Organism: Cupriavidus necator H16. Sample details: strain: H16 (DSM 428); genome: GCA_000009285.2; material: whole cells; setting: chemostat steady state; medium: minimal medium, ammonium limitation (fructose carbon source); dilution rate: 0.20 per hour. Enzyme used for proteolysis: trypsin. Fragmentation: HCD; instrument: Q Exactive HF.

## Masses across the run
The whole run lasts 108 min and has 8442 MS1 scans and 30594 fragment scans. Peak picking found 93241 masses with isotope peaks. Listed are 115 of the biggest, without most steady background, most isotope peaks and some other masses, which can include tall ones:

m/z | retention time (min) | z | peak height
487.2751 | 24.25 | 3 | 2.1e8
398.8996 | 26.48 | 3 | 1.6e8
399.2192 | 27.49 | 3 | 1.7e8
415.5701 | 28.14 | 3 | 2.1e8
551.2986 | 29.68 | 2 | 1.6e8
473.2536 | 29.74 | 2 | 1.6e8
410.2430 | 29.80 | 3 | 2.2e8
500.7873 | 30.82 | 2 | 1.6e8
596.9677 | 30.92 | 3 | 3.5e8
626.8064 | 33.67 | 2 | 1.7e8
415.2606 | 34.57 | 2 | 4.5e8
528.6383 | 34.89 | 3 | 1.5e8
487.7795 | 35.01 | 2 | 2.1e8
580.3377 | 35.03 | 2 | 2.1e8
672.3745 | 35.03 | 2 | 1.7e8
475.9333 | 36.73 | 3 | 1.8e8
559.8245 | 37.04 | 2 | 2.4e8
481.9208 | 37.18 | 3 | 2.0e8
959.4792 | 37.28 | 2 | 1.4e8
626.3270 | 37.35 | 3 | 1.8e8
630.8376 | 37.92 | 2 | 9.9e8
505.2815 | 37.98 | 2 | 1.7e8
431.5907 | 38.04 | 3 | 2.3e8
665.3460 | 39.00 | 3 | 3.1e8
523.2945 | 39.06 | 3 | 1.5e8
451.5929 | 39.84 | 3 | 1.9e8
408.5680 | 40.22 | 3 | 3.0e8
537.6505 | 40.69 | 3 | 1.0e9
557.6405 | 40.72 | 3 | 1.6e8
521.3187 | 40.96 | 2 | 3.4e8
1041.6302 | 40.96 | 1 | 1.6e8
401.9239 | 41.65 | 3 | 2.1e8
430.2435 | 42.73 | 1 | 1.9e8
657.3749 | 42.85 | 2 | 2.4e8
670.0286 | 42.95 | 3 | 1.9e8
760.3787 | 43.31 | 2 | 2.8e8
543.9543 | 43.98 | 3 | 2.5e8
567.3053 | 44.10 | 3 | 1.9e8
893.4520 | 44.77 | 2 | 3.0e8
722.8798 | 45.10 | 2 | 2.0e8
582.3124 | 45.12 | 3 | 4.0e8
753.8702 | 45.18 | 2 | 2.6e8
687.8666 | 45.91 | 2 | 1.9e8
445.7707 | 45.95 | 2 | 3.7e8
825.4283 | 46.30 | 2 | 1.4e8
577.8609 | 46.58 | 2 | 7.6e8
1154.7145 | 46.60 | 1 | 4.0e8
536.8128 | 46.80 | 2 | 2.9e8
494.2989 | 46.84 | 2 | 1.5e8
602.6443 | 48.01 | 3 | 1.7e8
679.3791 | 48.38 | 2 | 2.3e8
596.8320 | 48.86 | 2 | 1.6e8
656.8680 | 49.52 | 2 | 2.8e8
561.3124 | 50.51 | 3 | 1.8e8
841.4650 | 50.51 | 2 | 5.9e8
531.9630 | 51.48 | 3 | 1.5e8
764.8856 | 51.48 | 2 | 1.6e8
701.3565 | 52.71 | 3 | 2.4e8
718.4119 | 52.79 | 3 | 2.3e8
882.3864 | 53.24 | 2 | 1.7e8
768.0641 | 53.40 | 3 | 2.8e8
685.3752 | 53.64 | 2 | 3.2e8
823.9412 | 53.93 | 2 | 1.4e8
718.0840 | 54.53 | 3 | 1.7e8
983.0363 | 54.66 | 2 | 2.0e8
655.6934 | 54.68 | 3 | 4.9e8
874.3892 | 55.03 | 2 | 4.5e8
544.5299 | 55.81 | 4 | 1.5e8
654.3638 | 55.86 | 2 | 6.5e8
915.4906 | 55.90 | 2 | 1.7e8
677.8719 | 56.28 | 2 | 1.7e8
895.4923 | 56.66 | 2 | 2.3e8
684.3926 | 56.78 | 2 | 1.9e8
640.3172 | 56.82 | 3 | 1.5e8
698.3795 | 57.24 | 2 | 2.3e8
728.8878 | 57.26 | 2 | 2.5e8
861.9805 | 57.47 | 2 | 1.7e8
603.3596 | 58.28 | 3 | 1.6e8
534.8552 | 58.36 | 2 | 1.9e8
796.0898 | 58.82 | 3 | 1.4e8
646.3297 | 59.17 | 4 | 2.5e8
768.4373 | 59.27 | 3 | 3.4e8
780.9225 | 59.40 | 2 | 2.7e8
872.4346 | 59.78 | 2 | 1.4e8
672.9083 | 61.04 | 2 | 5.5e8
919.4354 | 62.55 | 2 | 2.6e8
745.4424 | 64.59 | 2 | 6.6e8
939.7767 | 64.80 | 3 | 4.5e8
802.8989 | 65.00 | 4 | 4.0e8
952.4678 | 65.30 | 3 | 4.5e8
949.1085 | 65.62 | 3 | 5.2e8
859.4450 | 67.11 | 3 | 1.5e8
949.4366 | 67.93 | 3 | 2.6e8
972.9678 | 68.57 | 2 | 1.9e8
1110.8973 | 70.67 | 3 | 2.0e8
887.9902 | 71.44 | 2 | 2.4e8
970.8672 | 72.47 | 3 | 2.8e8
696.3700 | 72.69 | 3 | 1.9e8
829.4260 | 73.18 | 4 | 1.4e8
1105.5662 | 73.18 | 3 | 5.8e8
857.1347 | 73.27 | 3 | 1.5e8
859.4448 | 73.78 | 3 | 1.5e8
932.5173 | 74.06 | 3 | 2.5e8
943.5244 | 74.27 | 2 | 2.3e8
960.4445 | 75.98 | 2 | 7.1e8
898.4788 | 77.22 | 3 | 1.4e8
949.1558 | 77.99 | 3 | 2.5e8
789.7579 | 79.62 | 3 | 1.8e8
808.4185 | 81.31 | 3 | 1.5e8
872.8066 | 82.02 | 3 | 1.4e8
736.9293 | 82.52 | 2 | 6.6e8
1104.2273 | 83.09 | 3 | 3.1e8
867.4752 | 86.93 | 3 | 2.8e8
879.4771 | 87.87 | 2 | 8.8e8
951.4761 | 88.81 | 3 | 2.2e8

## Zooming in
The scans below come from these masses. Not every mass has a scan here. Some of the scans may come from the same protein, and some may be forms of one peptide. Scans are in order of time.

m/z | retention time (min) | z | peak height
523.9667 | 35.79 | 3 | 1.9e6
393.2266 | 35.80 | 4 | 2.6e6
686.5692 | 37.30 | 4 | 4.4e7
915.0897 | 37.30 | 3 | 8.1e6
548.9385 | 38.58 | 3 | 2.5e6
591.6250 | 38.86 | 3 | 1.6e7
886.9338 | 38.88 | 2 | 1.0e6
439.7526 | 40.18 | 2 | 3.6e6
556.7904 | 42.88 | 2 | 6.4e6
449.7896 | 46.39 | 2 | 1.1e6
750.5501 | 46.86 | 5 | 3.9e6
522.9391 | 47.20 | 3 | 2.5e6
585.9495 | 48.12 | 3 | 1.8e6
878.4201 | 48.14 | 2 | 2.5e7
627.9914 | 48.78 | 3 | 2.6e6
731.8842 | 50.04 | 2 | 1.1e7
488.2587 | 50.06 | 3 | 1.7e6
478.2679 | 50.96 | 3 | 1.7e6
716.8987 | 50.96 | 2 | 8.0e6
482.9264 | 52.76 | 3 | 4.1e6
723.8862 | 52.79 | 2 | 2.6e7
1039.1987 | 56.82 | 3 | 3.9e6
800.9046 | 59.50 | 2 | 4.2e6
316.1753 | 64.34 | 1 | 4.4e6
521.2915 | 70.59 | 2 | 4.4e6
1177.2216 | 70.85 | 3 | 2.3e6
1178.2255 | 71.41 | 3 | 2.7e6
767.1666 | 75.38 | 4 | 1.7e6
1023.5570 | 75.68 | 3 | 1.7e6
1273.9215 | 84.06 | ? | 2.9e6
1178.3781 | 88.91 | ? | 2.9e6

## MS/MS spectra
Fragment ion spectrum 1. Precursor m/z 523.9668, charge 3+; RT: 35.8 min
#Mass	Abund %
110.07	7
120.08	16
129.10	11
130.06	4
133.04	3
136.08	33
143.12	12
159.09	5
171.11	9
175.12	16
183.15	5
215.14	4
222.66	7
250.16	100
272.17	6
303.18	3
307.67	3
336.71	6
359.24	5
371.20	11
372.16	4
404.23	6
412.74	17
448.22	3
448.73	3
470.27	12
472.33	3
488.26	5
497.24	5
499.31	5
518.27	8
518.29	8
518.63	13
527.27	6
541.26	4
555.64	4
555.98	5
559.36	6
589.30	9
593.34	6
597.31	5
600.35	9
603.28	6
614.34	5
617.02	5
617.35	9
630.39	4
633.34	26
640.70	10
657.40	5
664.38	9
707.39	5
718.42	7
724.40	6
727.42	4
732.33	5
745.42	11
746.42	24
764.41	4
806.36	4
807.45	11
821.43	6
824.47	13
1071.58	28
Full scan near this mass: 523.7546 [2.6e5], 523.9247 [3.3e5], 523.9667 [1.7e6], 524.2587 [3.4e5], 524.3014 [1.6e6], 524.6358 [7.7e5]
Best hit: RVDVYLPLDARPR
How sure: high, 99%
Source protein: Phosphatidylserine decarboxylase proenzyme (psd, Q0KCU1)
Assignments: 175.12: y1, 272.17: y2, 499.31: y4, 250.16: y4 2+, 614.34: y5, 307.67: y5 2+, 727.42: y6, 824.47: y7, 412.74: y7 2+, 600.35: y10 2+, 707.39: y12 2+, 371.20: b3, 470.27: b4, 633.34: b5, 746.42: b6, 1071.58: b9, 597.31: y5-NH3, 807.45: y7-NH3, 404.23: y7-NH3 2+, 120.08: b2-NH3 2+, 718.42: a6, 518.29: p-NH3 3+, 136.08: Y immonium, 518.63: p-NH3 3+ M+1

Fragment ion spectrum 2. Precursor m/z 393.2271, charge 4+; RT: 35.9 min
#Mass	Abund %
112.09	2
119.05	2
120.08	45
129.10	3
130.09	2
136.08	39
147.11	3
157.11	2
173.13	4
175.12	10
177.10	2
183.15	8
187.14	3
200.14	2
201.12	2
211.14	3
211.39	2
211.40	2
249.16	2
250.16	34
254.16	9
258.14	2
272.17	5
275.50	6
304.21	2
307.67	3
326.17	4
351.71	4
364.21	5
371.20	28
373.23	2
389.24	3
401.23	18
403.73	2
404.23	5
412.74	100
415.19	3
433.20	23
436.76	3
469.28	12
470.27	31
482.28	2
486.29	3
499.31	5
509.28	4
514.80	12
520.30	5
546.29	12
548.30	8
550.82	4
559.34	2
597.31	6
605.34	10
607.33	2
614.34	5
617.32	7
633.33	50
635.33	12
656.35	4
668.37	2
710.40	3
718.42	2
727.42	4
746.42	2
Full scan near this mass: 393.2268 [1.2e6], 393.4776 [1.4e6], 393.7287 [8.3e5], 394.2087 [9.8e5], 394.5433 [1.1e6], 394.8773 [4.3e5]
Same neutral mass as scan 1, in a different charge state and at about the same time. The peaks in common include scan 1's y1, y2, y4, y4 2+, y5, y5 2+, y6 and y7 2+.
Best hit: RVDVYLPLDARPR
How sure: high, 99%
Source protein: Phosphatidylserine decarboxylase proenzyme (psd, Q0KCU1)
Assignments: 175.12: y1, 272.17: y2, 499.31: y4, 250.16: y4 2+, 614.34: y5, 307.67: y5 2+, 727.42: y6, 364.21: y6 2+, 412.74: y7 2+, 275.50: y7 3+, 469.28: y8 2+, 550.82: y9 2+, 371.20: b3, 470.27: b4, 633.33: b5, 746.42: b6, 157.11: y1-H2O, 254.16: y2-H2O, 482.28: y4-NH3, 597.31: y5-NH3, 710.40: y6-NH3, 403.73: y7-H2O 2+, 404.23: y7-NH3 2+, 120.08: b2-NH3 2+, 177.10: b3-H2O 2+, 605.34: a5, 718.42: a6, 183.15: int LP-CO, 211.14: int LP, 326.17: int PLD, 112.09: R-NH3 immonium, 136.08: Y immonium

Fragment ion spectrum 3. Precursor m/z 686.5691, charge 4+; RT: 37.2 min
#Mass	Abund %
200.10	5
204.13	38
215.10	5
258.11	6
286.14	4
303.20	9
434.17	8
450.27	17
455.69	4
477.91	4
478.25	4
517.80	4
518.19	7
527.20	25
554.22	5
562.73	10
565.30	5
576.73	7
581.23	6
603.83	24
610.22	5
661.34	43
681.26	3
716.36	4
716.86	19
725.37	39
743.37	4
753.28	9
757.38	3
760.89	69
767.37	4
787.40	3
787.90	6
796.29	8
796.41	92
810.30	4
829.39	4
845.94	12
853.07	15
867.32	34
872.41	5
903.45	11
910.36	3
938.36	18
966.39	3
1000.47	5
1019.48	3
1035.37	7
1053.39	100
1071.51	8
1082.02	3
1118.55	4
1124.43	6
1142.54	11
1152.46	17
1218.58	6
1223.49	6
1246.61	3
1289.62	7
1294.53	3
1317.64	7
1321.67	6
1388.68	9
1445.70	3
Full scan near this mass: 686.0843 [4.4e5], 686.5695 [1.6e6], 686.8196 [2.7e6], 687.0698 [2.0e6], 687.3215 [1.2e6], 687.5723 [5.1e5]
Best hit: GEAGEHGDGGADVAAQN(+0.98)GDRVTLDFVGK
How sure: high, 99%
Source protein: Trigger factor (tig, Q0KBK5)
Assignments: 204.13: y2, 303.20: y3, 450.27: y4, 565.30: y5, 517.80: y9 2+, 603.83: y11 2+, 1321.67: y12, 661.34: y12 2+, 725.37: y13 2+, 760.89: y14 2+, 796.41: y15 2+, 845.94: y16 2+, 903.45: y17 2+, 1082.02: y22 2+, 767.37: y23 3+, 829.39: y25 3+, 853.07: y26 3+, 258.11: b3, 581.23: b6, 753.28: b8, 810.30: b9, 867.32: b10, 434.17: b10 2+, 938.36: b11, 1053.39: b12, 527.20: b12 2+, 1152.46: b13, 576.73: b13 2+, 1223.49: b14, 1294.53: b15, 716.36: y13-H2O 2+, 716.86: y13-NH3 2+, 787.40: y15-H2O 2+, 787.90: y15-NH3 2+, 1035.37: b12-H2O, 518.19: b12-H2O 2+, 910.36: a11, 200.10: int AQ, 215.10: int DV, 286.14: int ADV

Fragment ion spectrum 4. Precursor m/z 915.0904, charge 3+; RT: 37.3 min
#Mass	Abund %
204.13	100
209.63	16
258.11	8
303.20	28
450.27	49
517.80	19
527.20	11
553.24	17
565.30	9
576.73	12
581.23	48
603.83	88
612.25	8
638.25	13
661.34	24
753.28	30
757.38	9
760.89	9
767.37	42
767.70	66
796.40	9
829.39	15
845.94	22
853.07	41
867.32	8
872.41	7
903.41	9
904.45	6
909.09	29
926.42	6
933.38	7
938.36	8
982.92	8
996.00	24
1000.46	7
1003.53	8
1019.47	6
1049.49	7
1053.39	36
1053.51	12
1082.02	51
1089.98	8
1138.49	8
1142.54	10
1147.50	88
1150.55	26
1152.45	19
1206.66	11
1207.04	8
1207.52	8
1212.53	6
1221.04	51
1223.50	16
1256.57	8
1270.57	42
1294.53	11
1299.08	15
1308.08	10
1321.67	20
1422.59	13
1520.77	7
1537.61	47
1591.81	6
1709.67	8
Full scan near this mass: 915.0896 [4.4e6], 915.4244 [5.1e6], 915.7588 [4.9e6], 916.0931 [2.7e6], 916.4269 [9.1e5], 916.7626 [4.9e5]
Same neutral mass as scan 3, at another charge and at about the same time. The peaks in common include scan 3's y12, y12 2+, y14 2+, y15 2+, y16 2+, y22 2+, y25 3+ and y26 3+.
Best hit: GEAGEHGDGGADVAAQN(+0.98)GDRVTLDFVGK
How sure: high, 99%
Source protein: Trigger factor (tig, Q0KBK5)
Assignments: 204.13: y2, 303.20: y3, 450.27: y4, 565.30: y5, 517.80: y9 2+, 603.83: y11 2+, 1321.67: y12, 661.34: y12 2+, 1520.77: y14, 760.89: y14 2+, 1591.81: y15, 796.40: y15 2+, 845.94: y16 2+, 996.00: y20 2+, 1053.51: y21 2+, 1082.02: y22 2+, 1150.55: y23 2+, 829.39: y25 3+, 853.07: y26 3+, 258.11: b3, 581.23: b6, 638.25: b7, 753.28: b8, 867.32: b10, 938.36: b11, 1053.39: b12, 527.20: b12 2+, 1152.45: b13, 576.73: b13 2+, 1223.50: b14, 612.25: b14 2+, 1294.53: b15, 1422.59: b16, 1537.61: b17, 1709.67: b19, 933.38: b20 2+, 982.92: b21 2+, 1089.98: b23 2+, 1147.50: b24 2+, 1221.04: b25 2+, 1270.57: b26 2+, 1299.08: b27 2+, 1138.49: b24-H2O 2+, 553.24: a6, 909.09: p-H2O 3+

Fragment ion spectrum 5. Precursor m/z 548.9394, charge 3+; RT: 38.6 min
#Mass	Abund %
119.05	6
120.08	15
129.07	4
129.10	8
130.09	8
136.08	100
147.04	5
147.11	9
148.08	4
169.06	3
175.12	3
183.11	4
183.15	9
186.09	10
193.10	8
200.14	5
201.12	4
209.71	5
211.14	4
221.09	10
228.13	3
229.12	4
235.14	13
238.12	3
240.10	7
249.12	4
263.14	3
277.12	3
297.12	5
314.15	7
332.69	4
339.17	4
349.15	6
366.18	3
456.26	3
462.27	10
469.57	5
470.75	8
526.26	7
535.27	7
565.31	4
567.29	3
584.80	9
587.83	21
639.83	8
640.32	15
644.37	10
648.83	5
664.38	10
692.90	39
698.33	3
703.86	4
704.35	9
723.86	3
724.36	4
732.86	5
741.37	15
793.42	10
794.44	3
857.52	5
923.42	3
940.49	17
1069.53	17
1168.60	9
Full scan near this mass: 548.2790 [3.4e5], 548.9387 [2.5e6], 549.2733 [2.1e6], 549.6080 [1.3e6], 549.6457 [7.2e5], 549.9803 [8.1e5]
Best hit: YGQQVEFEVRFDK
How sure: high, 99%
Source protein: Trigger factor (tig, Q0KBK5)
Assignments: 147.11: y1, 565.31: y4, 664.38: y5, 332.69: y5 2+, 793.42: y6, 940.49: y7, 470.75: y7 2+, 1069.53: y8, 535.27: y8 2+, 1168.60: y9, 584.80: y9 2+, 648.83: y10 2+, 741.37: y12 2+, 221.09: b2, 349.15: b3, 129.10: y1-H2O, 130.09: y1-NH3, 526.26: y8-H2O 2+, 639.83: y10-H2O 2+, 640.32: y10-NH3 2+, 703.86: y11-H2O 2+, 704.35: y11-NH3 2+, 732.86: y12-NH3 2+, 193.10: a2, 186.09: int GQ, 200.14: int QV-CO, 201.12: int VE-CO, 228.13: int QV, 229.12: int VE, 249.12: int EF-CO, 277.12: int EF, 314.15: int GQQ, 120.08: F immonium, 136.08: Y immonium

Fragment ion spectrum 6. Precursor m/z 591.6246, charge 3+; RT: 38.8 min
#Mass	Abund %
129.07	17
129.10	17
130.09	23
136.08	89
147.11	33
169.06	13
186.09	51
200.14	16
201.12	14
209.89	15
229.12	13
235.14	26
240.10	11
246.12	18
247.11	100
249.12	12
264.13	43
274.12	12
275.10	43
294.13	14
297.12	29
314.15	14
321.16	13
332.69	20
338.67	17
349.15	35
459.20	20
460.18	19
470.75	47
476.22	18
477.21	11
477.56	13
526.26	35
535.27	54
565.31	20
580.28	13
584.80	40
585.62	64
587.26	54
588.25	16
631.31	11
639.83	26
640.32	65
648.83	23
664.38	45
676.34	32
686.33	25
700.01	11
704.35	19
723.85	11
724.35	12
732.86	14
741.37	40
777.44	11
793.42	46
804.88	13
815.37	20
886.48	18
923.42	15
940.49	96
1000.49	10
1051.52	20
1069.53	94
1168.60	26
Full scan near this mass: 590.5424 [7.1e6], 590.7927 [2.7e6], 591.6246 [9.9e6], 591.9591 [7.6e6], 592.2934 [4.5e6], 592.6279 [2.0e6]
Relative to scan 5, this peptide measures about 128.06 Da heavier. Shared peaks include scan 5's y7, y7 2+, y8, y8 2+, y9, y9 2+, y10 2+ and y12 2+. Moved by the same mass: that scan's b2 to 349.15 (b3 here), b3 to 477.21 (b4 here).
Best hit: QYGQQVEFEVRFDK
How sure: high, 99%
Source protein: Trigger factor (tig, Q0KBK5)
Assignments: 147.11: y1, 565.31: y4, 664.38: y5, 332.69: y5 2+, 793.42: y6, 940.49: y7, 470.75: y7 2+, 1069.53: y8, 535.27: y8 2+, 1168.60: y9, 584.80: y9 2+, 648.83: y10 2+, 741.37: y12 2+, 349.15: b3, 477.21: b4, 129.10: y1-H2O, 130.09: y1-NH3, 1051.52: y8-H2O, 526.26: y8-H2O 2+, 639.83: y10-H2O 2+, 640.32: y10-NH3 2+, 732.86: y12-NH3 2+, 274.12: b2-H2O, 275.10: b2-NH3, 459.20: b4-H2O, 460.18: b4-NH3, 587.26: b5-H2O, 686.33: b6-H2O, 815.37: b7-H2O, 804.88: b13-H2O 2+, 264.13: a2, 321.16: a3, 585.62: p-H2O 3+, 186.09: int GQ, 201.12: int VE-CO, 229.12: int VE, 314.15: int GQQ, 136.08: Y immonium

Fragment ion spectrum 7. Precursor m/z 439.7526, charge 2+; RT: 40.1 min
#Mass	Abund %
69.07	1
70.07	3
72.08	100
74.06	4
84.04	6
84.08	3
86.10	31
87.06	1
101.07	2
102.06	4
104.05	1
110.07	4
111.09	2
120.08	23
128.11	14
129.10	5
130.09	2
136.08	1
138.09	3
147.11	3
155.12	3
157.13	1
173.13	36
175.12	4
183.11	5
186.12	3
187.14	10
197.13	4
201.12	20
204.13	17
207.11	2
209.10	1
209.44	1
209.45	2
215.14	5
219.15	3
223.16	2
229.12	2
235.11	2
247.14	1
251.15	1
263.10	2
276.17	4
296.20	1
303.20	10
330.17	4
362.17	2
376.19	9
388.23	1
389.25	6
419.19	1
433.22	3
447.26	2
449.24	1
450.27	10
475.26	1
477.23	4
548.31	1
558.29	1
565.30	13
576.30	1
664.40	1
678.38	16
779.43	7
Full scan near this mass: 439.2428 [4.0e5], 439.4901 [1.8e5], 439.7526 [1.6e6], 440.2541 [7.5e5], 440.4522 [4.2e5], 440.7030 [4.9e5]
Compared with scan 3, the neutral mass is about 1864.76 Da lighter. The peaks in common include that scan's y2, y3, y4 and y5.
Best hit: VTLDFVGK
How sure: high, 99%
Source protein: Trigger factor (tig, Q0KBK5)
Assignments: 147.11: y1, 204.13: y2, 303.20: y3, 450.27: y4, 565.30: y5, 678.38: y6, 779.43: y7, 201.12: b2, 576.30: b5, 129.10: y1-H2O, 130.09: y1-NH3, 186.12: y2-H2O, 183.11: b2-H2O, 296.20: b3-H2O, 558.29: b5-H2O, 173.13: a2, 548.31: a5, 187.14: int TL-CO, 197.13: int TL-H2O, 215.14: int TL, 219.15: int FV-CO, 229.12: int LD, 235.11: int DF-CO, 247.14: int FV, 263.10: int DF, 330.17: int TLD, 362.17: int DFV, 376.19: int LDF, 419.19: int DFVG, 475.26: int LDFV, 477.23: int TLDF, 72.08: V immonium, 74.06: T immonium, 84.08: K-NH3 immonium, 86.10: L/I immonium, 120.08: F immonium

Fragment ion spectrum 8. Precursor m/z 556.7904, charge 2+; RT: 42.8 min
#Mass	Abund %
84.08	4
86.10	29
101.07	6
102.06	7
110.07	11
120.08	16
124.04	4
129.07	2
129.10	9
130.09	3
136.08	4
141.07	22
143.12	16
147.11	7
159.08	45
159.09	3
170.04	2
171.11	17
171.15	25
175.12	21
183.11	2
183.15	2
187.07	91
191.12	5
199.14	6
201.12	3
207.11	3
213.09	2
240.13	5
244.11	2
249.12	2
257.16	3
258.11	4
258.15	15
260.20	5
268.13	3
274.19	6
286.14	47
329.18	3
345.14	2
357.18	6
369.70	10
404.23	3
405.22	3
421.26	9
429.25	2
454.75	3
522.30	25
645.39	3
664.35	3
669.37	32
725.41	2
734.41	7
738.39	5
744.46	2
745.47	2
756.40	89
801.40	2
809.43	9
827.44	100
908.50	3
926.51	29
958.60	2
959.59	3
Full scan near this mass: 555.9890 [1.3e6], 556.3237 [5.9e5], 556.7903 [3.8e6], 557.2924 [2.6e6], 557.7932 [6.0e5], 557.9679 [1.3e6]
Best hit: GEVASFTFVR
How sure: high, 99%
Source protein: PRTRC system protein C (PHG310, Q7WX32)
Assignments: 175.12: y1, 274.19: y2, 421.26: y3, 522.30: y4, 669.37: y5, 756.40: y6, 827.44: y7, 926.51: y8, 187.07: b2, 286.14: b3, 357.18: b4, 257.16: y2-NH3, 404.23: y3-NH3, 738.39: y6-H2O, 369.70: y6-H2O 2+, 809.43: y7-H2O, 405.22: y7-H2O 2+, 908.50: y8-H2O, 454.75: y8-H2O 2+, 268.13: b3-H2O, 159.08: a2, 258.15: a3, 329.18: a4, 143.12: int VA-CO, 171.11: int VA, 249.12: int FT, 102.06: E immonium, 120.08: F immonium

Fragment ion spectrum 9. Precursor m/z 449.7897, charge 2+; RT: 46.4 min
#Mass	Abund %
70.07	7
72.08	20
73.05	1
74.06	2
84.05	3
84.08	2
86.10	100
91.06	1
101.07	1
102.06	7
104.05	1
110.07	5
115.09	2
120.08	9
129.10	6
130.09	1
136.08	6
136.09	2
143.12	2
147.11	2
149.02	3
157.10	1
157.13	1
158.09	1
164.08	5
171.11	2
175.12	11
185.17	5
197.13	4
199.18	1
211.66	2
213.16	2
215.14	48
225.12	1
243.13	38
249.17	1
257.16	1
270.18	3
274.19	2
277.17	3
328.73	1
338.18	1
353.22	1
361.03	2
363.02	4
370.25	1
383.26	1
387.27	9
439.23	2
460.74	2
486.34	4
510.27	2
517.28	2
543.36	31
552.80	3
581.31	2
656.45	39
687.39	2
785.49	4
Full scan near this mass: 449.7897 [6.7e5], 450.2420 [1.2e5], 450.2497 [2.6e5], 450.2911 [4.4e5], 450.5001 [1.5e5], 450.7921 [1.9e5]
Best hit: LELGVLVR
How sure: high, 99%
Source protein: Aspartate aminotransferase family protein (aptA, Q0KEZ8)
Assignments: 175.12: y1, 274.19: y2, 387.27: y3, 486.34: y4, 543.36: y5, 656.45: y6, 328.73: y6 2+, 785.49: y7, 243.13: b2, 158.09: y1-NH3, 257.16: y2-NH3, 370.25: y3-NH3, 225.12: b2-H2O, 215.14: a2, 129.10: int GV-CO, 143.12: int LG-CO, 157.10: int GV, 171.11: int LG, 185.17: int VL-CO, 213.16: int VL, 270.18: int LGV, 383.26: int LGVL, 72.08: V immonium, 84.05: E-H2O immonium, 86.10: L/I immonium, 102.06: E immonium

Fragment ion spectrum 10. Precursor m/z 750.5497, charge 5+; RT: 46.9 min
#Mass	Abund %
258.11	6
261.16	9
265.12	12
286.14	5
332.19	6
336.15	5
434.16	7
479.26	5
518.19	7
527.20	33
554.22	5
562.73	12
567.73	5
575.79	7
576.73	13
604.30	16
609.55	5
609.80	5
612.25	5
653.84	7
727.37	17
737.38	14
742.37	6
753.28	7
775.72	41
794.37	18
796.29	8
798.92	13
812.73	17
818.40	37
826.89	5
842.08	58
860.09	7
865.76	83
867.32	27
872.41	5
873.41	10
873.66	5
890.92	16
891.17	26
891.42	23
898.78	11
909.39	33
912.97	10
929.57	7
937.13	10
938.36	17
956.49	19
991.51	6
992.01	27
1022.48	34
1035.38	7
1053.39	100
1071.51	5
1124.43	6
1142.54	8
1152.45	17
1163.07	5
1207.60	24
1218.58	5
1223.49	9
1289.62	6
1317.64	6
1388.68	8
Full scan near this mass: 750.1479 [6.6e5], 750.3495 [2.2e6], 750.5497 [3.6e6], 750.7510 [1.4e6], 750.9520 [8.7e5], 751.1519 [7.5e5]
Best hit: GEAGEHGDGGADVAAQN(+0.98)GDRVTLDFVGKIDGEEFAGGK picked at isotope +2
How sure: fairly high, 90%
Source protein: Trigger factor (tig, Q0KBK5)
Assignments: 261.16: y3, 332.19: y4, 479.26: y5, 794.37: y8, 909.39: y9, 1022.48: y10, 575.79: y11 2+, 1207.60: y12, 604.30: y12 2+, 653.84: y13 2+, 727.37: y14 2+, 737.38: y21 3+, 1163.07: y22 2+, 775.72: y22 3+, 818.40: y23 3+, 842.08: y24 3+, 865.76: y25 3+, 898.78: y26 3+, 937.13: y27 3+, 258.11: b3, 753.28: b8, 867.32: b10, 434.16: b10 2+, 938.36: b11, 1053.39: b12, 527.20: b12 2+, 1152.45: b13, 576.73: b13 2+, 1223.49: b14, 612.25: b14 2+, 1218.58: y23-NH3 2+, 1035.38: b12-H2O, 518.19: b12-H2O 2+, 567.73: b13-H2O 2+, 286.14: int ADV

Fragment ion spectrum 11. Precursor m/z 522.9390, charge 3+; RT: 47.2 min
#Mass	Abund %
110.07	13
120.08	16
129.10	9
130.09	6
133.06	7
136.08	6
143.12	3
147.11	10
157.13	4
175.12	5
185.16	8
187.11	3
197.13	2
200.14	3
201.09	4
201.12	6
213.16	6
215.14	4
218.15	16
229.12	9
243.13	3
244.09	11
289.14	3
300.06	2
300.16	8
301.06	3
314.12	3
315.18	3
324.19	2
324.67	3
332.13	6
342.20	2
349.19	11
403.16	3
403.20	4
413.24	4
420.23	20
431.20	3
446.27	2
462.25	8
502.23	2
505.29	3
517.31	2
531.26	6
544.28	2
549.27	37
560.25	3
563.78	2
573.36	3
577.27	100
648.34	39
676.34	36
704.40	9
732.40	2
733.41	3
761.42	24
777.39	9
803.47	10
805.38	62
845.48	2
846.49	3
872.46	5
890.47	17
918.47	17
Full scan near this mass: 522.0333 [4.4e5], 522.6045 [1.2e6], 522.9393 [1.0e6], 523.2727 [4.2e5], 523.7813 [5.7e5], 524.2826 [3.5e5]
Best hit: RTGFDVELVEAMAK picked at isotope +1
How sure: high, 99%
Source protein: ABC-type transporter, periplasmic component: PAAT family (hisJ, Q0KFM2)
Assignments: 147.11: y1, 218.15: y2, 349.19: y3, 420.23: y4, 549.27: y5, 648.34: y6, 324.67: y6 2+, 761.42: y7, 890.47: y8, 315.18: b3, 462.25: b4, 577.27: b5, 289.14: b5 2+, 676.34: b6, 805.38: b7, 403.20: b7 2+, 918.47: b8, 129.10: y1-H2O, 130.09: y1-NH3, 200.14: y2-H2O, 201.12: y2-NH3, 531.26: y5-H2O, 872.46: y8-H2O, 560.25: b5-NH3, 777.39: a7, 185.16: int LV-CO, 201.09: int EA, 213.16: int LV, 215.14: int EL-CO, 229.12: int VE, 243.13: int EL, 300.16: int VEA, 314.12: int EAM-H2O, 324.19: int VEL-H2O, 332.13: int EAM, 342.20: int VEL, 403.16: int EAMA, 413.24: int LVEA, 431.20: int VEAM, 120.08: F immonium

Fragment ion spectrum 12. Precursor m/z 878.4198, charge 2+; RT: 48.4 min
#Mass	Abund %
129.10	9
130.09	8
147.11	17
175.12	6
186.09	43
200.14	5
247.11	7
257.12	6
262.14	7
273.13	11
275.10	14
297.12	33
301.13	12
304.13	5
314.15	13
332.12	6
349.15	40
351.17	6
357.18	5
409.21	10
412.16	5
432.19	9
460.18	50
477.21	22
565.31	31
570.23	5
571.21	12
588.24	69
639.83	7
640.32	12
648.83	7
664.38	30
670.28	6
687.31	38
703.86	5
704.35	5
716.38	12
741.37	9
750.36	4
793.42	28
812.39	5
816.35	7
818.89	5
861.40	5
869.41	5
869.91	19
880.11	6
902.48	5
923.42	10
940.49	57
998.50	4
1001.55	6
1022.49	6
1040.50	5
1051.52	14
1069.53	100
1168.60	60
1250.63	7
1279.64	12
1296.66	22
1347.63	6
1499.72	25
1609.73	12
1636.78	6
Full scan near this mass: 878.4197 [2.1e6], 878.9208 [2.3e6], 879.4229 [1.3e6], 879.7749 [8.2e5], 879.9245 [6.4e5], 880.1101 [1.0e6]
Against scan 6, the neutral mass is about 17.03 Da lighter. Recurring here: that scan's y4, y5, y6, y7, y8, y9, y10 2+ and y12 2+. Shifted by that mass: scan 6's b3 to 332.12, b4 to 460.18.
Best hit: (-17.03)-QYGQQVEFEVRFDK
How sure: high, 99%
Source protein: Trigger factor (tig, Q0KBK5)
Assignments: 147.11: y1, 262.14: y2, 409.21: y3, 565.31: y4, 664.38: y5, 793.42: y6, 940.49: y7, 1069.53: y8, 1168.60: y9, 1296.66: y10, 648.83: y10 2+, 741.37: y12 2+, 275.10: b2, 332.12: b3, 460.18: b4, 588.24: b5, 687.31: b6, 816.35: b7, 1347.63: b11, 1609.73: b13, 129.10: y1-H2O, 130.09: y1-NH3, 1051.52: y8-H2O, 1279.64: y10-NH3, 639.83: y10-H2O 2+, 640.32: y10-NH3 2+, 703.86: y11-H2O 2+, 704.35: y11-NH3 2+, 570.23: b5-H2O, 571.21: b5-NH3, 670.28: b6-NH3, 247.11: a2, 304.13: a3, 432.19: a4, 869.41: p-H2O 2+, 869.91: p-NH3 2+, 186.09: int GQ, 257.12: int QQ, 314.15: int GQQ, 349.15: int YGQ, 357.18: int QVE, 477.21: int YGQQ

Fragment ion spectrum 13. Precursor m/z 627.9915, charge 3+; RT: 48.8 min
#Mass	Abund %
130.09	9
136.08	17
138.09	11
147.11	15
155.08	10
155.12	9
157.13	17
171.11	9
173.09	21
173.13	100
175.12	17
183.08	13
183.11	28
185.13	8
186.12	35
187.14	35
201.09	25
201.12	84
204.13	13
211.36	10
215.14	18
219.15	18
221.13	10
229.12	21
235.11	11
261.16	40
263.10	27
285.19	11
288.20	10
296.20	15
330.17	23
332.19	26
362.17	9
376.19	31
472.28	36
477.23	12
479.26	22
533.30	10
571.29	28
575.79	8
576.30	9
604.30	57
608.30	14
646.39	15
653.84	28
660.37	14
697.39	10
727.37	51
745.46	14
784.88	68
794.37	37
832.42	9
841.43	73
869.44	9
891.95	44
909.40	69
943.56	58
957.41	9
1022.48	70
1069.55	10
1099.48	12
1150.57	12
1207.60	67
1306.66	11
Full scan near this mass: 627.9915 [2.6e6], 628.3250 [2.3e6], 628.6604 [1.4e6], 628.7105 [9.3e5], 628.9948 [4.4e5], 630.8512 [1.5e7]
Relative to scan 7, the neutral mass is about 1003.46 Da heavier. Recurring here: that scan's b2, b5, y1 and y2. Shifted by that mass: scan 7's y3 to 1306.66 (y13 here).
Best hit: VTLDFVGKIDGEEFAGGK
How sure: high, 99%
Source protein: Trigger factor (tig, Q0KBK5)
Assignments: 147.11: y1, 204.13: y2, 261.16: y3, 332.19: y4, 479.26: y5, 608.30: y6, 794.37: y8, 909.40: y9, 1022.48: y10, 1150.57: y11, 575.79: y11 2+, 1207.60: y12, 604.30: y12 2+, 1306.66: y13, 653.84: y13 2+, 727.37: y14 2+, 784.88: y15 2+, 841.43: y16 2+, 891.95: y17 2+, 201.12: b2, 576.30: b5, 130.09: y1-NH3, 186.12: y2-H2O, 832.42: y16-H2O 2+, 183.11: b2-H2O, 296.20: b3-H2O, 173.13: a2, 187.14: int TL-CO, 215.14: int TL, 229.12: int LD, 235.11: int DF-CO, 263.10: int DF, 285.19: int VGK, 330.17: int TLD, 362.17: int DFV, 376.19: int LDF, 477.23: int TLDF

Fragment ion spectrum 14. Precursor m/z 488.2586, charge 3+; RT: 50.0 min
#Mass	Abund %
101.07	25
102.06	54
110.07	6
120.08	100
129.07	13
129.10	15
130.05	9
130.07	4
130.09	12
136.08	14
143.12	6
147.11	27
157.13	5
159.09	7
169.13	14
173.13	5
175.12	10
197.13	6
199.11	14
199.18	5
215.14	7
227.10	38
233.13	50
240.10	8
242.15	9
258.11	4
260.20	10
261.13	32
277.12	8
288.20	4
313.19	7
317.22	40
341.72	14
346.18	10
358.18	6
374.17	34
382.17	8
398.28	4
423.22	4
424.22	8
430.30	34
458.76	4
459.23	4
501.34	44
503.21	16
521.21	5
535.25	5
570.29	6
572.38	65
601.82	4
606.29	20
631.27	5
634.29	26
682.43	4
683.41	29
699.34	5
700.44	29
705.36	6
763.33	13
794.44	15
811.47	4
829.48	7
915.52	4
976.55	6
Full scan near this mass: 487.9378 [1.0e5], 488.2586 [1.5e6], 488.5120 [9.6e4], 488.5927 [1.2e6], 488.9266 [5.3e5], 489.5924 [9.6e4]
Best hit: M(+15.99)LPEFEQAALGLK
How sure: high, 99%
Source protein: Trigger factor (tig, Q0KBK5)
Assignments: 147.11: y1, 260.20: y2, 317.22: y3, 430.30: y4, 501.34: y5, 572.38: y6, 700.44: y7, 829.48: y8, 976.55: y9, 601.82: y11 2+, 261.13: b2, 358.18: b3, 634.29: b5, 763.33: b6, 129.10: y1-H2O, 130.09: y1-NH3, 683.41: y7-NH3, 811.47: y8-H2O, 197.13: b2-CH4SO, 423.22: b4-CH4SO, 570.29: b5-CH4SO, 699.34: b6-CH4SO, 233.13: a2, 606.29: a5, 199.11: int PE-CO, 227.10: int PE, 240.10: int EQ-H2O, 242.15: int ALG, 258.11: int EQ, 277.12: int EF, 313.19: int AALG, 374.17: int PEF, 503.21: int PEFE, 631.27: int PEFEQ, 101.07: Q immonium, 102.06: E immonium, 120.08: F immonium

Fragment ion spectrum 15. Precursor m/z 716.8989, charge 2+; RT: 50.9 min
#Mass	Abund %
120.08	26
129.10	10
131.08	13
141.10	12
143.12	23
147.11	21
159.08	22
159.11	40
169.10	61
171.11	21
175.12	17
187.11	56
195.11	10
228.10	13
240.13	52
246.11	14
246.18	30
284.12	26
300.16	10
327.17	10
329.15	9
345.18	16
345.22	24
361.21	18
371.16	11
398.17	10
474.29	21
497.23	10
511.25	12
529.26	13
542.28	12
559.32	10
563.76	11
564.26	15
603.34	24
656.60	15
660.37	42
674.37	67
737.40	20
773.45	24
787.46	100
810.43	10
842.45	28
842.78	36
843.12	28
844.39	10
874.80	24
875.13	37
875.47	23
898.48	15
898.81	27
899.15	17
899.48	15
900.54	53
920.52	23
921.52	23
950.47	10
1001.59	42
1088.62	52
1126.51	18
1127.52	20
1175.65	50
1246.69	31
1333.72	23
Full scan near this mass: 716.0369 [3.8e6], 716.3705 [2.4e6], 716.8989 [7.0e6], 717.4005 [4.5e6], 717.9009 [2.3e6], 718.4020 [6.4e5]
Best hit: VSASSTILAELDVK
How sure: high, 99%
Source protein: Phosphatidylserine decarboxylase proenzyme (psd, Q0KCU1)
Assignments: 147.11: y1, 246.18: y2, 361.21: y3, 474.29: y4, 603.34: y5, 674.37: y6, 787.46: y7, 900.54: y8, 1001.59: y9, 1088.62: y10, 1175.65: y11, 1246.69: y12, 1333.72: y13, 187.11: b2, 345.18: b4, 129.10: y1-H2O, 169.10: b2-H2O, 240.13: b3-H2O, 327.17: b4-H2O, 159.11: a2, 131.08: int SA-CO, 159.08: int SA, 228.10: int SAS-H2O, 246.11: int SAS

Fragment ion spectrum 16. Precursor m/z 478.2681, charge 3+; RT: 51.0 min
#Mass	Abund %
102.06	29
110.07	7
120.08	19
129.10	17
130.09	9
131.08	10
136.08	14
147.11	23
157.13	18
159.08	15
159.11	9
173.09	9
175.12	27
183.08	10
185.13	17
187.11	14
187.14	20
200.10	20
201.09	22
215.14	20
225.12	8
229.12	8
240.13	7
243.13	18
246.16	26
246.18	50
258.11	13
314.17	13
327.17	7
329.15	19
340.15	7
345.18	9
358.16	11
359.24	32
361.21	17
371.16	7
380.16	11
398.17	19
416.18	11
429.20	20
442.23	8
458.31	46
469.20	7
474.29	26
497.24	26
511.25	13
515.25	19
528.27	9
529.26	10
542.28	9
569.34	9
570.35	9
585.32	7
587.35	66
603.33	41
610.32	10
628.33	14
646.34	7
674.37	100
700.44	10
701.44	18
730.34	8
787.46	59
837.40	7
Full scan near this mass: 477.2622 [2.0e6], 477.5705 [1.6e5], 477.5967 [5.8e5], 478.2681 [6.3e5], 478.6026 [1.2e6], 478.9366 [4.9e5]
The same neutral mass as scan 15, in a different charge state and at about the same time. Recurring here: that scan's b4, y1, y2, y3, y4, y5, y6 and y7.
Best hit: VSASSTILAELDVK
How sure: high, 99%
Source protein: Phosphatidylserine decarboxylase proenzyme (psd, Q0KCU1)
Assignments: 147.11: y1, 246.18: y2, 361.21: y3, 474.29: y4, 603.33: y5, 674.37: y6, 787.46: y7, 187.11: b2, 345.18: b4, 646.34: b7, 129.10: y1-H2O, 130.09: y1-NH3, 585.32: y5-H2O, 240.13: b3-H2O, 327.17: b4-H2O, 515.25: b6-H2O, 628.33: b7-H2O, 159.11: a2, 314.17: int LAE, 340.15: int ELD-H2O, 358.16: int ELD, 429.20: int AELD, 102.06: E immonium
Looks chimeric with: AQEIESAIEVLAR, charge 3, m/z 476.93; its peaks: 175.12: y1, 200.10: b2, 246.16: y2, 329.15: b3, 359.24: y3, 442.23: b4, 458.31: y4, 587.35: y5, 700.44: y6

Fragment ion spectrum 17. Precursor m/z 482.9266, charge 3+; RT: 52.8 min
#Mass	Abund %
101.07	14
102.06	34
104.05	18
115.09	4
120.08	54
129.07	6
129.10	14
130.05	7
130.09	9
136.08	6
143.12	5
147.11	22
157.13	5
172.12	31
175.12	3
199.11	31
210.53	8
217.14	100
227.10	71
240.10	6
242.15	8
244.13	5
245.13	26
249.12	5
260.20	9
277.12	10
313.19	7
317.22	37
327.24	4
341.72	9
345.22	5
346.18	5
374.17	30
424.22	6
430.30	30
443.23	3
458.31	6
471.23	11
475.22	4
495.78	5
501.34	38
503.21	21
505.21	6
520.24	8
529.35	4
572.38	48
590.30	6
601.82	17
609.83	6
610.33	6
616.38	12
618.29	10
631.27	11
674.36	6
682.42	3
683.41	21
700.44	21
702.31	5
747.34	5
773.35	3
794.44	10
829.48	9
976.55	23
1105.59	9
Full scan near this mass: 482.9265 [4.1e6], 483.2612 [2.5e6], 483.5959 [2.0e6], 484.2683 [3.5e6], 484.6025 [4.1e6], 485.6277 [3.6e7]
Against scan 14, the neutral mass is about 16.00 Da lighter. Shared peaks include that scan's y3, y4, y5, y6, y7, y8, y9 and y11 2+. Shifted by that mass: scan 14's b2 to 245.13, b5 to 618.29, b6 to 747.34.
Best hit: MLPEFEQAALGLK
How sure: high, 99%
Source protein: Trigger factor (tig, Q0KBK5)
Assignments: 147.11: y1, 260.20: y2, 317.22: y3, 430.30: y4, 501.34: y5, 572.38: y6, 700.44: y7, 829.48: y8, 976.55: y9, 1105.59: y10, 601.82: y11 2+, 245.13: b2, 471.23: b4, 618.29: b5, 747.34: b6, 129.10: y1-H2O, 130.09: y1-NH3, 683.41: y7-NH3, 217.14: a2, 443.23: a4, 590.30: a5, 199.11: int PE-CO, 227.10: int PE, 242.15: int ALG, 249.12: int EF-CO, 277.12: int EF, 313.19: int AALG, 374.17: int PEF, 503.21: int PEFE, 631.27: int PEFEQ, 702.31: int PEFEQA, 101.07: Q immonium, 102.06: E immonium, 104.05: M immonium, 120.08: F immonium

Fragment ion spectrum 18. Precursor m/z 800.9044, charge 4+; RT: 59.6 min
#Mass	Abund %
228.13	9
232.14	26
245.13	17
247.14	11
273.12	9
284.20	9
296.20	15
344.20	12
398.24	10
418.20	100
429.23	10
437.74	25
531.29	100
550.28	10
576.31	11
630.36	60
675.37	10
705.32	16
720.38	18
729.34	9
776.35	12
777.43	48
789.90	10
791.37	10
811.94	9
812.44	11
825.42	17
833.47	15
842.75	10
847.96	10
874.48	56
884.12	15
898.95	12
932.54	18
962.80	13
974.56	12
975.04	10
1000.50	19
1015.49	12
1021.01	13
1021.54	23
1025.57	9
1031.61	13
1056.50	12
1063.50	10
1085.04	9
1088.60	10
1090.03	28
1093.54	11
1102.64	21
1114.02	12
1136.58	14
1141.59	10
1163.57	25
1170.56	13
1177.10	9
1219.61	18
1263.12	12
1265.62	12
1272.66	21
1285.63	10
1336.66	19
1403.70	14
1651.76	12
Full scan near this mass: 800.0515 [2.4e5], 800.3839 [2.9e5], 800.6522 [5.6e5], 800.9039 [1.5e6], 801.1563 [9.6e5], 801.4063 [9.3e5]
Best hit: VTLDFVGKIDGEEFAGGKAEDFPFVLGEGR picked at isotope +1
How sure: high, 99%
Source protein: Trigger factor (tig, Q0KBK5)
Assignments: 232.14: y2, 418.20: y4, 531.29: y5, 630.36: y6, 777.43: y7, 874.48: y8, 437.74: y8 2+, 1021.54: y9, 1136.58: y10, 1265.62: y11, 1336.66: y12, 789.90: y15 2+, 825.42: y16 2+, 898.95: y17 2+, 1056.50: y20 2+, 1114.02: y21 2+, 1170.56: y22 2+, 1263.12: y24 2+, 962.80: y27 3+, 1000.50: y28 3+, 429.23: b4, 576.31: b5, 675.37: b6, 1088.60: b10, 1403.70: b13, 1090.03: b21 2+, 1163.57: b22 2+, 1285.63: b24 2+, 296.20: b3-H2O, 245.13: int FP, 247.14: int FV, 344.20: int PFV

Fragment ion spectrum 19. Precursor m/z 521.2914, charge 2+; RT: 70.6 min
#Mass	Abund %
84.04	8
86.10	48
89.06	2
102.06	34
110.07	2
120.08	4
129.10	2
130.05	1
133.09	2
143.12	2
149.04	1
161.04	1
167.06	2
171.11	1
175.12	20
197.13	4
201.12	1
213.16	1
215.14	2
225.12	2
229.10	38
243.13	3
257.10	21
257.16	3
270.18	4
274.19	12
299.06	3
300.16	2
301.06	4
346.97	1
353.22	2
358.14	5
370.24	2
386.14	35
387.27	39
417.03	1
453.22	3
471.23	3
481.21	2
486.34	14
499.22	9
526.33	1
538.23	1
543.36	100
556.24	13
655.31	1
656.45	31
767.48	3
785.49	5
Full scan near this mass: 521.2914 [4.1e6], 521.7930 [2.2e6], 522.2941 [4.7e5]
Against scan 9, this peptide measures about 143.00 Da heavier. Recurring here: scan 9's y1, y2, y3, y4, y5, y6 and y7. Shifted by that mass: scan 9's b2 to 386.14 (b3 here).
Best hit: C(+39.99)LELGVLVR
How sure: medium, 75%
Other candidates: none of these (very low, 25%)
Source protein: Aspartate aminotransferase family protein (aptA, Q0KEZ8), if the peptide is right
Assignments: 175.12: y1, 274.19: y2, 387.27: y3, 486.34: y4, 543.36: y5, 656.45: y6, 785.49: y7, 257.10: b2, 386.14: b3, 499.22: b4, 556.24: b5, 655.31: b6, 257.16: y2-NH3, 370.24: y3-NH3, 526.33: y5-NH3, 767.48: y7-H2O, 481.21: b4-H2O, 538.23: b5-H2O, 229.10: a2, 358.14: a3, 471.23: a4, 143.12: int LG-CO, 171.11: int LG, 213.16: int VL, 215.14: int LE-CO, 225.12: int LE-H2O, 243.13: int LE, 270.18: int LGV, 300.16: int ELG, 84.04: E-H2O immonium, 86.10: L/I immonium, 102.06: E immonium

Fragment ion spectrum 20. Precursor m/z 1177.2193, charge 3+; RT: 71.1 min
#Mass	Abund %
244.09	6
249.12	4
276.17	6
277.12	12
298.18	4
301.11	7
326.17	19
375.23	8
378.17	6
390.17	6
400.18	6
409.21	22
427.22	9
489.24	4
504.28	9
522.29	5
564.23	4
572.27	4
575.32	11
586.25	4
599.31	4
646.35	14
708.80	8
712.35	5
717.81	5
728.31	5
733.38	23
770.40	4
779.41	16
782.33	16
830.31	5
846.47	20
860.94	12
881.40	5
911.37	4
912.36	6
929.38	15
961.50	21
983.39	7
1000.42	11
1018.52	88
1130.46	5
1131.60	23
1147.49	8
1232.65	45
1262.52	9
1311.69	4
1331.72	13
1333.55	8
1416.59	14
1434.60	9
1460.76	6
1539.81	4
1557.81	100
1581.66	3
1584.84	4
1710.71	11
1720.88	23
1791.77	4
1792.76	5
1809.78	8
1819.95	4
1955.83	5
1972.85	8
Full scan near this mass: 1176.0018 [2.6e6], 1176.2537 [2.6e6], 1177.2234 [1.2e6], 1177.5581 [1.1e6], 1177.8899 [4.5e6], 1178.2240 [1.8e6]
Best hit: NEGVGEDEVAFDATFEVYPEVTIGDLSAAEVTR
How sure: high, 99%
Source protein: Trigger factor (tig, Q0KBK5)
Assignments: 276.17: y2, 375.23: y3, 504.28: y4, 575.32: y5, 646.35: y6, 733.38: y7, 846.47: y8, 961.50: y9, 1018.52: y10, 1131.60: y11, 1232.65: y12, 1331.72: y13, 1460.76: y14, 1557.81: y15, 779.41: y15 2+, 1720.88: y16, 860.94: y16 2+, 1819.95: y17, 244.09: b2, 301.11: b3, 400.18: b4, 586.25: b6, 830.31: b8, 929.38: b9, 1000.42: b10, 1147.49: b11, 1262.52: b12, 1333.55: b13, 1434.60: b14, 1581.66: b15, 1710.71: b16, 1809.78: b17, 1972.85: b18, 1539.81: y15-H2O, 770.40: y15-H2O 2+, 911.37: b9-H2O, 912.36: b9-NH3, 983.39: b10-NH3, 1130.46: b11-NH3, 1416.59: b14-H2O, 1791.77: b17-H2O, 1792.76: b17-NH3, 1955.83: b18-NH3, 249.12: int TF, 277.12: int FE, 326.17: int PEV, 378.17: int TFE, 390.17: int YPE, 427.22: int PEVT, 489.24: int EVYP

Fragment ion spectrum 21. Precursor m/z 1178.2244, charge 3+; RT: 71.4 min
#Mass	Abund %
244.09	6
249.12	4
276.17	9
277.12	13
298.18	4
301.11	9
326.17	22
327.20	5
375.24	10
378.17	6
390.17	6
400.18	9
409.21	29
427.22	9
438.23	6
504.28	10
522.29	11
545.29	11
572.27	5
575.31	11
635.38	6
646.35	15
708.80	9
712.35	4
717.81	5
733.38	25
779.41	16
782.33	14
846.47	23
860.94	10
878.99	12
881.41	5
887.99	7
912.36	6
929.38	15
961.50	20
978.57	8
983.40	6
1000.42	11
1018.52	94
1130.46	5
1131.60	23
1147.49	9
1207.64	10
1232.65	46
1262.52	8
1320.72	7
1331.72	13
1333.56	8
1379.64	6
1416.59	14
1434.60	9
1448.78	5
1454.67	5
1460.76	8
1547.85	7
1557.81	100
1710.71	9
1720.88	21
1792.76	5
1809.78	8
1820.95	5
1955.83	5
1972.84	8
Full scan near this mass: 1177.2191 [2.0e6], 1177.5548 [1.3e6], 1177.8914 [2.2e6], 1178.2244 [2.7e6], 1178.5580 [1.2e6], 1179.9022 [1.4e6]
Best hit: NEGVGEDEVAFDATFEVYPEVTIGDLSAAEVTR picked at isotope +3
How sure: high, 99%
Source protein: Trigger factor (tig, Q0KBK5)
Assignments: 276.17: y2, 375.24: y3, 504.28: y4, 575.31: y5, 646.35: y6, 733.38: y7, 846.47: y8, 961.50: y9, 1018.52: y10, 1131.60: y11, 1232.65: y12, 1331.72: y13, 1460.76: y14, 1557.81: y15, 779.41: y15 2+, 1720.88: y16, 860.94: y16 2+, 244.09: b2, 301.11: b3, 400.18: b4, 929.38: b9, 1000.42: b10, 1147.49: b11, 1262.52: b12, 1333.56: b13, 1434.60: b14, 1710.71: b16, 1809.78: b17, 1972.84: b18, 912.36: b9-NH3, 983.40: b10-NH3, 1130.46: b11-NH3, 1416.59: b14-H2O, 1792.76: b17-NH3, 1955.83: b18-NH3, 249.12: int TF, 277.12: int FE, 326.17: int PEV, 378.17: int TFE, 390.17: int YPE, 427.22: int PEVT

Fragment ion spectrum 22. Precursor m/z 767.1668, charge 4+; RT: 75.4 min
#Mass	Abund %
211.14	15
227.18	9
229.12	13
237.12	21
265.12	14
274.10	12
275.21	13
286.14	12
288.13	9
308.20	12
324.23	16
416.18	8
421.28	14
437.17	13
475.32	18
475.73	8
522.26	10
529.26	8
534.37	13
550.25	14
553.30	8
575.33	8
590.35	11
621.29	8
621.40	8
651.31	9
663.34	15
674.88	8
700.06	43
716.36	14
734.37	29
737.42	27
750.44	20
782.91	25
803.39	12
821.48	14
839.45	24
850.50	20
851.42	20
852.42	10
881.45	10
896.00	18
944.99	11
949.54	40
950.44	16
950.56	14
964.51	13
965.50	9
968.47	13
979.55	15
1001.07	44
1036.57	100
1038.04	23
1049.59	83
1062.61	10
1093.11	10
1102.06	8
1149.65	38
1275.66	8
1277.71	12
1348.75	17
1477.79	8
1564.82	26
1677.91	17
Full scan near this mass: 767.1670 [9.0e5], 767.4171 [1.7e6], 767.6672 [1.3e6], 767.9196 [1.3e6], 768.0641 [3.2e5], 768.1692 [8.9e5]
Best hit: YTGDILAFSPPLIISEAQIGELFDTVKK
How sure: high, 99%
Source protein: Aspartate aminotransferase family protein (aptA, Q0KEZ8)
Assignments: 275.21: y2, 475.32: y4, 590.35: y5, 737.42: y6, 850.50: y7, 979.55: y8, 1036.57: y9, 1149.65: y10, 575.33: y10 2+, 1277.71: y11, 1348.75: y12, 674.88: y12 2+, 1477.79: y13, 1564.82: y14, 782.91: y14 2+, 1677.91: y15, 839.45: y15 2+, 896.00: y16 2+, 1001.07: y18 2+, 1049.59: y19 2+, 700.06: y19 3+, 1093.11: y20 2+, 265.12: b2, 437.17: b4, 550.25: b5, 663.34: b6, 734.37: b7, 881.45: b8, 968.47: b9, 1275.66: b12, 716.36: b7-H2O, 237.12: a2, 522.26: a5, 211.14: int PL, 227.18: int IL, 229.12: int DI, 274.10: int TGD, 286.14: int GDI, 308.20: int PPL, 324.23: int PLI, 416.18: int SEAQ, 421.28: int PPLI, 534.37: int PPLII, 621.40: int PPLIIS

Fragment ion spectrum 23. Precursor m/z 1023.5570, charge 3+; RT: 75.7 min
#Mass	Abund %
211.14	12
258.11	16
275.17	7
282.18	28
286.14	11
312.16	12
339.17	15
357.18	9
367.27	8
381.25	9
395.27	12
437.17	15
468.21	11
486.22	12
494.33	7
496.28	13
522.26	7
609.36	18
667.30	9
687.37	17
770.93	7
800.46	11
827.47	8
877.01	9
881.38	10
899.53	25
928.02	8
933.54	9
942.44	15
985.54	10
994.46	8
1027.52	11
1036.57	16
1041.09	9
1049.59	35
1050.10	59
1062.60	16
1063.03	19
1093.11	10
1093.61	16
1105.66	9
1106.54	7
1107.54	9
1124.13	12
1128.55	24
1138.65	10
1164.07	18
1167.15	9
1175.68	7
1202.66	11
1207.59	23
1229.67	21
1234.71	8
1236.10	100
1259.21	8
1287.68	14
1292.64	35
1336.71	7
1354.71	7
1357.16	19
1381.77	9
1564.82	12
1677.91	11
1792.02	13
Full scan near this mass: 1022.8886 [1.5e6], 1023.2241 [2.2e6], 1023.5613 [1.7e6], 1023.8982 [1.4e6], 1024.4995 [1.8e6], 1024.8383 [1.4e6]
Best hit: YTGDILAFSPPLIISEAQIGELFDTVKK picked at isotope +3
How sure: low, 60%
Other candidates: none of these (low, 40%)
Source protein: Aspartate aminotransferase family protein (aptA, Q0KEZ8), if the peptide is right
Assignments: 1036.57: y9, 1564.82: y14, 1677.91: y15, 1049.59: y19 2+, 1093.11: y20 2+, 437.17: b4, 1050.10: y19 2+ M+1, 1093.61: y20 2+ M+1

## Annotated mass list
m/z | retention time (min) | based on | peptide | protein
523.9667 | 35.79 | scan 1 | RVDVYLPLDARPR | psd
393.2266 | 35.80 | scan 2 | RVDVYLPLDARPR | psd
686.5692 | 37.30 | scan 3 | GEAGEHGDGGADVAAQN(+0.98)GDRVTLDFVGK | tig
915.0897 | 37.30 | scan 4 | GEAGEHGDGGADVAAQN(+0.98)GDRVTLDFVGK | tig
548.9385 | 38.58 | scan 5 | YGQQVEFEVRFDK | tig
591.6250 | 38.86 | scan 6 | QYGQQVEFEVRFDK | tig
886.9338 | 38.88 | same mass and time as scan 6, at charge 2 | QYGQQVEFEVRFDK | tig
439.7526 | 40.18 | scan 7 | VTLDFVGK | tig
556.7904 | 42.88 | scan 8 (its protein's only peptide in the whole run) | GEVASFTFVR | PHG310 (rests on one peptide)
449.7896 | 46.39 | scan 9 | LELGVLVR | aptA
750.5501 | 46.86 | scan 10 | GEAGEHGDGGADVAAQN(+0.98)GDRVTLDFVGKIDGEEFAGGK picked at isotope +2 | tig
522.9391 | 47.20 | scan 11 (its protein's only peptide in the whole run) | RTGFDVELVEAMAK picked at isotope +1 | hisJ (rests on one peptide)
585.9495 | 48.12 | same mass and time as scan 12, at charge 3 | (-17.03)-QYGQQVEFEVRFDK | tig
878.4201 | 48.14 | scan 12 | (-17.03)-QYGQQVEFEVRFDK | tig
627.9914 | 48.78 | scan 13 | VTLDFVGKIDGEEFAGGK | tig
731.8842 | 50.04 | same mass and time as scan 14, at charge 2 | M(+15.99)LPEFEQAALGLK | tig
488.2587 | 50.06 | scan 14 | M(+15.99)LPEFEQAALGLK | tig
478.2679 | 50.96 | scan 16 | VSASSTILAELDVK | psd
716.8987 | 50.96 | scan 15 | VSASSTILAELDVK | psd
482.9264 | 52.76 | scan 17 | MLPEFEQAALGLK | tig
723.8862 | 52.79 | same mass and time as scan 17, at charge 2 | MLPEFEQAALGLK | tig
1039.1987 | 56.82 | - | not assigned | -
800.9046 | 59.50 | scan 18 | VTLDFVGKIDGEEFAGGKAEDFPFVLGEGR picked at isotope +1 | tig
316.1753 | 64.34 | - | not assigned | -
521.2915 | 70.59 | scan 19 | C(+39.99)LELGVLVR (uncertain) | aptA, if the peptide is right
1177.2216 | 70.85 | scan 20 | NEGVGEDEVAFDATFEVYPEVTIGDLSAAEVTR | tig
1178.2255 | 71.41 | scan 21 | NEGVGEDEVAFDATFEVYPEVTIGDLSAAEVTR picked at isotope +3 | tig
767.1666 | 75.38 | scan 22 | YTGDILAFSPPLIISEAQIGELFDTVKK | aptA
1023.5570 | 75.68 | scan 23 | YTGDILAFSPPLIISEAQIGELFDTVKK picked at isotope +3 (uncertain) | aptA, if the peptide is right
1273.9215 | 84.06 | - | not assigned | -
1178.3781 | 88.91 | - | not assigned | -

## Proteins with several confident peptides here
- Scans 1, 2, 15 and 16: 2 peptides of Phosphatidylserine decarboxylase proenzyme (psd, Q0KCU1). These scans cover residues 184-196 and 203-216 of its 216 residues.
- Scans 3, 4, 5, 6, 7, 10, 12, 13, 14, 17, 18, 20 and 21: 9 peptides of Trigger factor (tig, Q0KBK5). These scans cover residues 57-70, 96-128 and 156-218 of its 451 residues.
- Scans 9 and 22: 2 peptides of Aspartate aminotransferase family protein (aptA, Q0KEZ8). These scans cover residues 402-437 of its 443 residues. Scans 19 and 23 may belong here too.